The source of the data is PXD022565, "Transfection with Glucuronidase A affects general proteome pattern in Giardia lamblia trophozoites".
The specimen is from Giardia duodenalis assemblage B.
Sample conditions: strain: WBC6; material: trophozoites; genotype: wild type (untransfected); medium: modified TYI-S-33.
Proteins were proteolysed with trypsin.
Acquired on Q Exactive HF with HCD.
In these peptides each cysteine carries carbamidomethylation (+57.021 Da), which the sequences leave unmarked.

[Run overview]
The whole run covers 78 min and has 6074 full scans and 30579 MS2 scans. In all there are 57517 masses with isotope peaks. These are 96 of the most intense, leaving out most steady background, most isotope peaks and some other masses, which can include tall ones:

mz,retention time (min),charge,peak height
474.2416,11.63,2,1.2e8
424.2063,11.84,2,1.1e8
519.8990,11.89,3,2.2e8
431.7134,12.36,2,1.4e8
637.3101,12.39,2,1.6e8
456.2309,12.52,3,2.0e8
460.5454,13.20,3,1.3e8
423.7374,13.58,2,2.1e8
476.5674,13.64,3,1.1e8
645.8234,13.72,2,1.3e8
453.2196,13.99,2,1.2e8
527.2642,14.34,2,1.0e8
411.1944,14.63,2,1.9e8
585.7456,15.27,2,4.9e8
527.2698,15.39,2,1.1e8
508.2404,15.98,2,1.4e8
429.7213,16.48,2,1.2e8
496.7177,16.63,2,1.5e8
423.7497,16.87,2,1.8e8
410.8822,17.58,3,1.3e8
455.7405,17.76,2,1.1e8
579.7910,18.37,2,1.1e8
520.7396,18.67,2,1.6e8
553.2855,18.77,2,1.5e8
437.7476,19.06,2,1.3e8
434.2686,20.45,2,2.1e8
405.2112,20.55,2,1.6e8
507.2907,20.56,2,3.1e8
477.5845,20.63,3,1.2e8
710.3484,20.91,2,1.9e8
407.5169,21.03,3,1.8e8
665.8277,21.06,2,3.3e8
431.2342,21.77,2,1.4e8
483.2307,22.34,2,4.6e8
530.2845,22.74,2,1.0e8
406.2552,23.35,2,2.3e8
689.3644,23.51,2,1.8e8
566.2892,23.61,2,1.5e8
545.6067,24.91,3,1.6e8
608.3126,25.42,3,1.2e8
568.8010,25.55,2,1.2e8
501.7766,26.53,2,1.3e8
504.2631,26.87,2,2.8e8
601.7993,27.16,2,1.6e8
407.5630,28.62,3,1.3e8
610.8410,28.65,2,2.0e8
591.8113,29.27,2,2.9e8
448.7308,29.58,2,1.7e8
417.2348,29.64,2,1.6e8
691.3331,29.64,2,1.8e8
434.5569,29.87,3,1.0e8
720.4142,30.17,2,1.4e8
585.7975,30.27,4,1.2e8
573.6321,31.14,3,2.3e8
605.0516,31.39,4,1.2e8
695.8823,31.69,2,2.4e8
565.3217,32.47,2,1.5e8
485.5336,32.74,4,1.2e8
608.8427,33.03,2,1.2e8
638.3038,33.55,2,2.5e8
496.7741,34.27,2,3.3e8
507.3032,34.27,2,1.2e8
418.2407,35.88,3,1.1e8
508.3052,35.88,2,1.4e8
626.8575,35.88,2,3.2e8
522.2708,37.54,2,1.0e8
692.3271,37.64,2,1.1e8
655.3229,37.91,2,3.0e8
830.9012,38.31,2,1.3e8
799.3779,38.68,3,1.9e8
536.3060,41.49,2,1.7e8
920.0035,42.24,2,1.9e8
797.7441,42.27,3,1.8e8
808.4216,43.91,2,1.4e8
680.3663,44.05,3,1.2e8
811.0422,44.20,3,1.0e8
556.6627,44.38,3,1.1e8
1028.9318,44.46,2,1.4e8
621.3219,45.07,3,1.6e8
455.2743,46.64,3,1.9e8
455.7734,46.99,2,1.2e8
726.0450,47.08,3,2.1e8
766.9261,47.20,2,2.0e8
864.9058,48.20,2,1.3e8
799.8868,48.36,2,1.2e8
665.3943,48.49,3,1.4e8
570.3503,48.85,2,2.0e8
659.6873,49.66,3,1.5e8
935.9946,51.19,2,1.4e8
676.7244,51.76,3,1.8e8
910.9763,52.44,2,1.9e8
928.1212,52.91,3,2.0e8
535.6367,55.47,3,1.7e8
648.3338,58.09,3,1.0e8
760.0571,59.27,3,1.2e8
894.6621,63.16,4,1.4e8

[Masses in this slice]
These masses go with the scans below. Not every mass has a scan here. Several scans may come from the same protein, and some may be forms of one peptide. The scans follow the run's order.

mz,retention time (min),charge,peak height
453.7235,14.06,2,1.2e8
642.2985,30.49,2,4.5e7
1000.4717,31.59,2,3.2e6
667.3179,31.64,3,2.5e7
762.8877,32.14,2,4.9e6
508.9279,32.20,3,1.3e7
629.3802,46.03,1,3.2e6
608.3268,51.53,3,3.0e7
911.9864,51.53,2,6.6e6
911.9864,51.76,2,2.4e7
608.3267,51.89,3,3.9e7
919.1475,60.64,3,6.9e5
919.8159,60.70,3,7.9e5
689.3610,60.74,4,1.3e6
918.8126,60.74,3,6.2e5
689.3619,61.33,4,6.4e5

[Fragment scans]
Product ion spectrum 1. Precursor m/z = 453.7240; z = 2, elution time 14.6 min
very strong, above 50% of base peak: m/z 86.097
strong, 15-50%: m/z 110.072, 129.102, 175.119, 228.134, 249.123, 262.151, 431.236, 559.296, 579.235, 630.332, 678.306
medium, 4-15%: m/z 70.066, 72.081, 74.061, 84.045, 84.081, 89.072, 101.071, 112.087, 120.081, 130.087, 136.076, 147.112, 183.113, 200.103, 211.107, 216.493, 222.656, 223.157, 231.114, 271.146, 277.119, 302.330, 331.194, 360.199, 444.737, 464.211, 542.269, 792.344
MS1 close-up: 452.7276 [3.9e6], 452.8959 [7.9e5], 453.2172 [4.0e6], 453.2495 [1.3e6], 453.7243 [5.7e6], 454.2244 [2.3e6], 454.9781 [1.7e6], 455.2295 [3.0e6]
Peak annotations: 175.119 is y1; 360.199 is y3; 431.236 is y4; 559.296 is y5; 630.332 is y6; 277.119 is b2; 542.269 is y5-NH3; 249.123 is a2; 84.045 is Imm-E-H2O; 101.071 is Imm-Q; 112.087 is Imm-R-NH3; 120.081 is Imm-F
Shortlist:
1) EFAQAANR | 0.99
Protein: Gamma giardin (QR46_3560, A0A132NQX6)

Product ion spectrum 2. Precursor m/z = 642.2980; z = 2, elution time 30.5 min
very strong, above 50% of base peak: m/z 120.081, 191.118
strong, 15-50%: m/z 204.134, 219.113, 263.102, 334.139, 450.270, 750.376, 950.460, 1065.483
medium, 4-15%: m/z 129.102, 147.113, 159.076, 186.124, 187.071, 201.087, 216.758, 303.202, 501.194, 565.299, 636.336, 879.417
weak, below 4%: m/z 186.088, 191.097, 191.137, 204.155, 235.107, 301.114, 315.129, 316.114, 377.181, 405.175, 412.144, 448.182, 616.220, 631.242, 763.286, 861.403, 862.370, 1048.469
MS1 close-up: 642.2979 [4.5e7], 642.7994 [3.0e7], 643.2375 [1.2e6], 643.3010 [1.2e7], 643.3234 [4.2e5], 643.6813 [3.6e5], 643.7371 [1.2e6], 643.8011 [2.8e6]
Peak annotations: 147.113 is y1; 204.134 is y2; 303.202 is y3; 450.270 is y4; 565.299 is y5; 636.336 is y6; 750.376 is y7; 879.417 is y8; 950.460 is y9; 1065.483 is y10; 219.113 is b2; 334.139 is b3; 405.175 is b4; 129.102 is y1-H2O; 186.124 is y2-H2O; 861.403 is y8-H2O; 191.118 is a2; 377.181 is a4; 159.076 is int DA-CO; 186.088 is int NA; 187.071 is int DA; 201.087 is int AE; 235.107 is int FD-CO; 263.102 is int FD; 301.114 is int NAD; 315.129 is int AEN; 316.114 is int DAE; 448.182 is int NADF; 120.081 is Imm-F
Shortlist:
1) AFDAENADFVGK | 0.99
Protein: Gamma giardin (QR46_3560, A0A132NQX6)

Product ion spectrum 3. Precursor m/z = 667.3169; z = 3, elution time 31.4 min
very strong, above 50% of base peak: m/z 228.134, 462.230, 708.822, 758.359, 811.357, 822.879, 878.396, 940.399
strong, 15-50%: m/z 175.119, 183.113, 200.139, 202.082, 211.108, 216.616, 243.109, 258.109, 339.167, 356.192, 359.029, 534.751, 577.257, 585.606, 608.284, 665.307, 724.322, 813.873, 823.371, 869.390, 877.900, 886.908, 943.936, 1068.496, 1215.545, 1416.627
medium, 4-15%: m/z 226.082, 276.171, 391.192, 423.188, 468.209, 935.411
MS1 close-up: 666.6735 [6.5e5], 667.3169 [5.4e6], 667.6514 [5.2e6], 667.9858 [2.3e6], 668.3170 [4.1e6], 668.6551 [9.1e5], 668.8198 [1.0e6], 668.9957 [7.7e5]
Peak annotations: 175.119 is y1; 391.192 is y3; 462.230 is y4; 577.257 is y5; 724.322 is y6; 811.357 is y7; 940.399 is y8; 1068.496 is y9; 534.751 is y9++; 608.284 is y10++; 665.307 is y11++; 1416.627 is y12; 708.822 is y12++; 758.359 is y13++; 822.879 is y14++; 886.908 is y15++; 943.936 is y16++; 228.134 is b2; 356.192 is b3; 813.873 is y14-H2O++; 877.900 is y15-H2O++; 878.396 is y15-NH3++; 935.411 is y16-NH3++; 211.108 is b2-NH3; 339.167 is b3-NH3; 468.209 is b4-NH3; 200.139 is a2; 202.082 is int SN; 243.109 is int NQ; 258.109 is int QE; 276.171 is int FK
Shortlist:
1) LNQEVSNFKESFDASER | 0.99
Protein: Gamma giardin (QR46_3560, A0A132NQX6)

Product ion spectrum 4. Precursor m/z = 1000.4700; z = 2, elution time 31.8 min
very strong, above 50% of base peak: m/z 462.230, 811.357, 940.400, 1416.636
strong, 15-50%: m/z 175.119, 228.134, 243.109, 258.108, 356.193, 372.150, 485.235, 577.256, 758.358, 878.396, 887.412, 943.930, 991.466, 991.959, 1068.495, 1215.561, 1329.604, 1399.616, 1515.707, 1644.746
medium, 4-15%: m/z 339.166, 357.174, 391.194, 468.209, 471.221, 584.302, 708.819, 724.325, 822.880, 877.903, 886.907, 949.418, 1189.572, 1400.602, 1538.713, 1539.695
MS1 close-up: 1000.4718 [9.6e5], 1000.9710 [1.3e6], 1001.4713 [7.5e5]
Same neutral mass as scan 3, at another charge and at about the same time. Recurring here: that scan's y8, y9, y12, y12++, y13++, y14++, y15++ and y16++.
Peak annotations: 175.119 is y1; 391.194 is y3; 462.230 is y4; 577.256 is y5; 724.325 is y6; 811.357 is y7; 940.400 is y8; 1068.495 is y9; 1215.561 is y10; 1329.604 is y11; 1416.636 is y12; 708.819 is y12++; 1515.707 is y13; 758.358 is y13++; 1644.746 is y14; 822.880 is y14++; 886.907 is y15++; 943.930 is y16++; 228.134 is b2; 356.193 is b3; 485.235 is b4; 584.302 is b5; 1538.713 is b13; 1399.616 is y12-NH3; 877.903 is y15-H2O++; 878.396 is y15-NH3++; 339.166 is b3-NH3; 468.209 is b4-NH3; 991.466 is parent-H2O++; 991.959 is parent-NH3++; 243.109 is int NQ; 258.108 is int QE; 357.174 is int QEV; 372.150 is int NQE; 471.221 is int NQEV; 887.412 is y15++ isotope
Shortlist:
1) LNQEVSNFKESFDASER | 0.99
Protein: Gamma giardin (QR46_3560, A0A132NQX6)

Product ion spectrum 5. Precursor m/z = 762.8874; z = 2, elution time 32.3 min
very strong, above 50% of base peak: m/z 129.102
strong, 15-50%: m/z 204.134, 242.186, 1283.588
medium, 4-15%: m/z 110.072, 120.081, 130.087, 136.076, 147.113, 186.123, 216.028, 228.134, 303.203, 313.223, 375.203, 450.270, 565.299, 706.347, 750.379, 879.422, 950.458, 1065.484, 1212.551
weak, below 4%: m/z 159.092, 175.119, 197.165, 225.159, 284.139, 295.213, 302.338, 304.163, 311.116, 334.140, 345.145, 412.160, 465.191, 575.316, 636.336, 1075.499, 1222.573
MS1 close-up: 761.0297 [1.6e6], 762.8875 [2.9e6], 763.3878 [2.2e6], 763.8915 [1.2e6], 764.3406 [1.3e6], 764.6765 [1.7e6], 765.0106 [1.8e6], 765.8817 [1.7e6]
Relative to scan 2, this peptide measures about 241.18 Da heavier. The peaks in common include that scan's y3, y4, y5, y6, y7, y8, y9 and y10. Shifted by that mass: scan 2's b3 to 575.316 (b5 here).
Peak annotations: 147.113 is y1; 204.134 is y2; 303.203 is y3; 450.270 is y4; 565.299 is y5; 636.336 is y6; 750.379 is y7; 879.422 is y8; 950.458 is y9; 1065.484 is y10; 1212.551 is y11; 1283.588 is y12; 706.347 is y13++; 242.186 is b2; 313.223 is b3; 575.316 is b5; 1075.499 is b10; 1222.573 is b11; 129.102 is y1-H2O; 130.087 is y1-NH3; 186.123 is y2-H2O; 225.159 is b2-NH3; 295.213 is b3-H2O; 304.163 is int FVG; 334.140 is int AFD; 120.081 is Imm-F
Shortlist:
1) LKAFDAENADFVGK | 0.99
Protein: Gamma giardin (QR46_3560, A0A132NQX6)

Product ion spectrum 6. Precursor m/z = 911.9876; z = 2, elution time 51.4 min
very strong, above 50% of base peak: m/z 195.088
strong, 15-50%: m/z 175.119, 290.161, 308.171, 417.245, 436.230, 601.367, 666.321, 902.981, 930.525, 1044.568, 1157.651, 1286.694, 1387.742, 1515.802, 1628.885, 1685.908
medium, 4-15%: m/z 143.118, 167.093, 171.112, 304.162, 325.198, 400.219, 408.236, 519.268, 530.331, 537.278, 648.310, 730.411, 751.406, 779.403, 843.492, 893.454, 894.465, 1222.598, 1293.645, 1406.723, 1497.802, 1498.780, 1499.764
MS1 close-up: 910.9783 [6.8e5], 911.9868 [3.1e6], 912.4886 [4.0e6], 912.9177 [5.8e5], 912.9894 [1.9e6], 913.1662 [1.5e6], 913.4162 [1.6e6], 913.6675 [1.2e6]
Peak annotations: 175.119 is y1; 304.162 is y2; 417.245 is y3; 530.331 is y4; 601.367 is y5; 730.411 is y6; 843.492 is y7; 930.525 is y8; 1044.568 is y9; 1157.651 is y10; 1286.694 is y11; 1387.742 is y12; 1515.802 is y13; 1628.885 is y14; 1685.908 is y15; 195.088 is b2; 308.171 is b3; 436.230 is b4; 537.278 is b5; 666.321 is b6; 779.403 is b7; 893.454 is b8; 1222.598 is b11; 1293.645 is b12; 1406.723 is b13; 400.219 is y3-NH3; 1497.802 is y13-H2O; 1498.780 is y13-NH3; 290.161 is b3-H2O; 519.268 is b5-H2O; 648.310 is b6-H2O; 751.406 is b14-H2O++; 167.093 is a2; 408.236 is a4; 902.981 is parent-H2O++; 143.118 is int GL-CO; 171.112 is int GL; 894.465 is b8 isotope
Shortlist:
1) HGLQTEINSLEAIIER | 0.99
Protein: Gamma giardin (QR46_3560, A0A132NQX6)

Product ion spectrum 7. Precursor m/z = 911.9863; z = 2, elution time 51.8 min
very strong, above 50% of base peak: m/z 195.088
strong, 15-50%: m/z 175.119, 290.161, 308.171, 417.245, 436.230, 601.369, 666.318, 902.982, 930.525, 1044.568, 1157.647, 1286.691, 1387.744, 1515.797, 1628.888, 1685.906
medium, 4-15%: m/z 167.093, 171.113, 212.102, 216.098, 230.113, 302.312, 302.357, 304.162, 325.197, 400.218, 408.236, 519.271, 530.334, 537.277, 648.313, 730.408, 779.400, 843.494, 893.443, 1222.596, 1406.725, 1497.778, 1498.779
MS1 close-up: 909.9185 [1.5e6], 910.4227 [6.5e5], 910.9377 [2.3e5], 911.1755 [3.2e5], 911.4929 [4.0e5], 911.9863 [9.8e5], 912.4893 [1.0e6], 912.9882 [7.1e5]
The same precursor as scan 6 and at about the same time. Shared peaks include scan 6's y8, y9, y10, y11, y12, y13, y14 and y15.
Peak annotations: 175.119 is y1; 304.162 is y2; 417.245 is y3; 530.334 is y4; 601.369 is y5; 730.408 is y6; 843.494 is y7; 930.525 is y8; 1044.568 is y9; 1157.647 is y10; 1286.691 is y11; 1387.744 is y12; 1515.797 is y13; 1628.888 is y14; 1685.906 is y15; 195.088 is b2; 308.171 is b3; 436.230 is b4; 537.277 is b5; 666.318 is b6; 779.400 is b7; 893.443 is b8; 1222.596 is b11; 1406.725 is b13; 400.218 is y3-NH3; 1497.778 is y13-H2O; 1498.779 is y13-NH3; 290.161 is b3-H2O; 519.271 is b5-H2O; 648.313 is b6-H2O; 167.093 is a2; 408.236 is a4; 902.982 is parent-H2O++; 171.113 is int GL; 212.102 is int QT-H2O; 230.113 is int QT
Shortlist:
1) HGLQTEINSLEAIIER | 0.99
Protein: Gamma giardin (QR46_3560, A0A132NQX6)

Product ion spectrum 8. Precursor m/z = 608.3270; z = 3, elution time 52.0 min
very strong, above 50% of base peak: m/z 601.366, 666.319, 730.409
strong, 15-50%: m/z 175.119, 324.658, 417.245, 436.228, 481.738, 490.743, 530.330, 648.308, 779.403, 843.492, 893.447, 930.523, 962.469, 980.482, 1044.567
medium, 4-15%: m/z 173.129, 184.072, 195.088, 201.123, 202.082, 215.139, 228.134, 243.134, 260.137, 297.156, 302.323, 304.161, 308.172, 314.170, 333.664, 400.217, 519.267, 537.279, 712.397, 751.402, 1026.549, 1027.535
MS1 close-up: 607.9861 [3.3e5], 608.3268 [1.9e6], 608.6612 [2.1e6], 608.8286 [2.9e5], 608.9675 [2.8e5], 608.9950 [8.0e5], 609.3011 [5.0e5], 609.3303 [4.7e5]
Same neutral mass as scan 7, in a different charge state and at about the same time. Recurring here: that scan's y2, y3, y4, y5, y6, y7, y8 and y9.
Peak annotations: 175.119 is y1; 304.161 is y2; 417.245 is y3; 530.330 is y4; 601.366 is y5; 730.409 is y6; 843.492 is y7; 930.523 is y8; 1044.567 is y9; 195.088 is b2; 308.172 is b3; 436.228 is b4; 537.279 is b5; 666.319 is b6; 333.664 is b6++; 779.403 is b7; 893.447 is b8; 980.482 is b9; 490.743 is b9++; 400.217 is y3-NH3; 712.397 is y6-H2O; 1026.549 is y9-H2O; 1027.535 is y9-NH3; 519.267 is b5-H2O; 260.137 is b5-H2O++; 648.308 is b6-H2O; 324.658 is b6-H2O++; 962.469 is b9-H2O; 481.738 is b9-H2O++; 751.402 is b14-H2O++; 173.129 is int SL-CO; 184.072 is int NS-H2O; 201.123 is int SL; 202.082 is int NS; 215.139 is int EI-CO; 228.134 is int IN; 243.134 is int EI; 314.170 is int LEA
Shortlist:
1) HGLQTEINSLEAIIER | 0.99
Protein: Gamma giardin (QR46_3560, A0A132NQX6)

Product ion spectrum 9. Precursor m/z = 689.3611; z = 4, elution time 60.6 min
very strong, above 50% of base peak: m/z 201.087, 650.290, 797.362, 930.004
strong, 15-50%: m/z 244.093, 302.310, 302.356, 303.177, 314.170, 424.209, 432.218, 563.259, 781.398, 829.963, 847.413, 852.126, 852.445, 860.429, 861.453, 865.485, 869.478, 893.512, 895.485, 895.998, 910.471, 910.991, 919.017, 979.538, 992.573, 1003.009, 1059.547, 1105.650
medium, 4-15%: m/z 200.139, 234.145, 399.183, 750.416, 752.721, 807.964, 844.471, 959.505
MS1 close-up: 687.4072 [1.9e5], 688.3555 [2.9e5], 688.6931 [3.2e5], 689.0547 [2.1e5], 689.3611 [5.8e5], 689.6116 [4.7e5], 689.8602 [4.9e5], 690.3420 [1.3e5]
Peak annotations: 303.177 is y2; 432.218 is y3; 563.259 is y4; 650.290 is y5; 797.362 is y6; 399.183 is y6++; 910.471 is y15++; 1003.009 is y17++; 1059.547 is y18++; 781.398 is y20+++; 852.126 is y22+++; 201.087 is b2; 314.170 is b3; 750.416 is b7; 807.964 is b15++; 865.485 is b16++; 930.004 is b17++; 979.538 is b18++
Shortlist:
1) AELVSHLNASLRPLIDEVFSMEQR | 0.99
Protein: Gamma giardin (QR46_3560, A0A132NQX6)

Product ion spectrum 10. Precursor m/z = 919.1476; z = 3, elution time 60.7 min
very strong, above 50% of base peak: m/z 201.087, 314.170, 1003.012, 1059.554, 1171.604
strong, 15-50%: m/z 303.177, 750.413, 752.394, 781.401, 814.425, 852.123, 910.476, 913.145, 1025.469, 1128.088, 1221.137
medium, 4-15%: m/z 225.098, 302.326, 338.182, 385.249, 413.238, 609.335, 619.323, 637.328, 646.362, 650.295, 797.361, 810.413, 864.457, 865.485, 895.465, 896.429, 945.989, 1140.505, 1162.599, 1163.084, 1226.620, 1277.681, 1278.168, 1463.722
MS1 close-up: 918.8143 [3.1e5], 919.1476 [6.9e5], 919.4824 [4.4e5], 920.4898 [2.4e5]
Peak annotations: 303.177 is y2; 650.295 is y5; 797.361 is y6; 896.429 is y7; 1025.469 is y8; 1140.505 is y9; 1463.722 is y12; 810.413 is y13++; 910.476 is y15++; 945.989 is y16++; 1003.012 is y17++; 1059.554 is y18++; 1128.088 is y19++; 1171.604 is y20++; 1221.137 is y21++; 814.425 is y21+++; 1277.681 is y22++; 852.123 is y22+++; 201.087 is b2; 314.170 is b3; 413.238 is b4; 637.328 is b6; 750.413 is b7; 864.457 is b8; 646.362 is b12++; 865.485 is b16++; 1226.620 is b22++; 1162.599 is y20-H2O++; 1163.084 is y20-NH3++; 619.323 is b6-H2O; 609.335 is a6; 913.145 is parent-NH3+++; 225.098 is int SH; 338.182 is int SHL
Shortlist:
1) AELVSHLNASLRPLIDEVFSMEQR isolated at M+1 | 0.99
Protein: Gamma giardin (QR46_3560, A0A132NQX6)

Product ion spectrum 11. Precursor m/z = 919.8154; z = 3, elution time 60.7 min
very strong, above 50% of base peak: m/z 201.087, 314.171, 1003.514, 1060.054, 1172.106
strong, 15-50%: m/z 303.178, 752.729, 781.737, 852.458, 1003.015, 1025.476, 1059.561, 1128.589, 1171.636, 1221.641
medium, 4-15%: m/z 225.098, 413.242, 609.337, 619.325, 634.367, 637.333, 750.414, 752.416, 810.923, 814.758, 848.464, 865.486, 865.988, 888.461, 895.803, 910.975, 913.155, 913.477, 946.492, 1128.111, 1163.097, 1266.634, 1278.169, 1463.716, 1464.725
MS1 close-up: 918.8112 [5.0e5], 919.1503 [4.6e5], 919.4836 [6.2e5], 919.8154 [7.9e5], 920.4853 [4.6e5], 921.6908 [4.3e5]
Peak annotations: 303.178 is y2; 1025.476 is y8; 1463.716 is y12; 1003.514 is y17++; 1060.054 is y18++; 1128.589 is y19++; 1172.106 is y20++; 1221.641 is y21++; 814.758 is y21+++; 1278.169 is y22++; 201.087 is b2; 314.171 is b3; 413.242 is b4; 637.333 is b6; 750.414 is b7; 865.988 is b16++; 1163.097 is y20-H2O++; 619.325 is b6-H2O; 609.337 is a6; 913.155 is parent-H2O+++; 913.477 is parent-NH3+++; 225.098 is int SH; 1464.725 is y12 isotope
Shortlist:
1) AELVSHLN(+0.98)ASLRPLIDEVFSMEQR isolated at M+2 | 0.80
2) AELVSHLNASLRPLIDEVFSMEQR isolated at M+3 | 0.05
3) AELVSHLNASLRPLIDEVFSMEQ(+0.98)R isolated at M+2 | 0.05
Either deamidation, or the instrument picked a heavier isotope.
Protein: Gamma giardin (QR46_3560, A0A132NQX6)

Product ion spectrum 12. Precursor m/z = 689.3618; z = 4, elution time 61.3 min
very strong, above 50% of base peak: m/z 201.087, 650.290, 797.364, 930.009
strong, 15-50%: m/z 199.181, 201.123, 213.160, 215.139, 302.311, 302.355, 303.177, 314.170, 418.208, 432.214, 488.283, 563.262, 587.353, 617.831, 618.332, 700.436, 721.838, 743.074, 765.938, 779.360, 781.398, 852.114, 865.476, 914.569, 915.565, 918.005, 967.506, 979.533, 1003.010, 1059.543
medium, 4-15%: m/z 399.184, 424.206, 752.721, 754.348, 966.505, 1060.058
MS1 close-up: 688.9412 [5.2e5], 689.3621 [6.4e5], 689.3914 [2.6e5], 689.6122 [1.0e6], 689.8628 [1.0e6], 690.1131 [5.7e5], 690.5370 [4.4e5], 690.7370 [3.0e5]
Same precursor as scan 9. The peaks in common include scan 9's y4, y5, y6, y6++, y17++, y18++, y20+++ and y22+++.
Peak annotations: 303.177 is y2; 432.214 is y3; 563.262 is y4; 650.290 is y5; 797.364 is y6; 399.184 is y6++; 1003.010 is y17++; 1059.543 is y18++; 781.398 is y20+++; 852.114 is y22+++; 201.087 is b2; 314.170 is b3; 865.476 is b16++; 930.009 is b17++; 979.533 is b18++; 779.360 is y6-H2O; 201.123 is int SL
Shortlist:
1) AELVSHLNASLRPLIDEVFSMEQR | 0.99
Protein: Gamma giardin (QR46_3560, A0A132NQX6)
Likely interfering peptide: IVQRPEQDLATLLVEALR [z=3] - 213.160 is b2; 488.283 is y4; 587.353 is y5; 700.436 is y6; 914.569 is y8

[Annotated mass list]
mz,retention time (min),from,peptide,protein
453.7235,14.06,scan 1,EFAQAANR,Gamma giardin (A0A132NQX6)
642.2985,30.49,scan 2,AFDAENADFVGK,Gamma giardin (A0A132NQX6)
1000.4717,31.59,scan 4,LNQEVSNFKESFDASER,Gamma giardin (A0A132NQX6)
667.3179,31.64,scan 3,LNQEVSNFKESFDASER,Gamma giardin (A0A132NQX6)
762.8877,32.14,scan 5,LKAFDAENADFVGK,Gamma giardin (A0A132NQX6)
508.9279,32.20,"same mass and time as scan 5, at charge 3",LKAFDAENADFVGK,Gamma giardin (A0A132NQX6)
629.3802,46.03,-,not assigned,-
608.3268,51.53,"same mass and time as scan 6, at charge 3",HGLQTEINSLEAIIER,Gamma giardin (A0A132NQX6)
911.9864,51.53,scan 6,HGLQTEINSLEAIIER,Gamma giardin (A0A132NQX6)
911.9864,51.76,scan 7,HGLQTEINSLEAIIER,Gamma giardin (A0A132NQX6)
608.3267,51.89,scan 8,HGLQTEINSLEAIIER,Gamma giardin (A0A132NQX6)
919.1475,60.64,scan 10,AELVSHLNASLRPLIDEVFSMEQR isolated at M+1,Gamma giardin (A0A132NQX6)
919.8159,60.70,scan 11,AELVSHLN(+0.98)ASLRPLIDEVFSMEQR isolated at M+2 (uncertain),Gamma giardin (A0A132NQX6)
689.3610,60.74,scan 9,AELVSHLNASLRPLIDEVFSMEQR,Gamma giardin (A0A132NQX6)
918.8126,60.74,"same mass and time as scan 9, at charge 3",AELVSHLNASLRPLIDEVFSMEQR,Gamma giardin (A0A132NQX6)
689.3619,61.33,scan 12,AELVSHLNASLRPLIDEVFSMEQR,Gamma giardin (A0A132NQX6)

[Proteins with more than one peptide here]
- Scans 1, 2, 3, 4, 5, 6, 7, 8, 9, 10, 11 and 12: 6 peptides of Gamma giardin (QR46_3560, A0A132NQX6). These scans cover residues 119-156 and 184-224 of its 311 residues.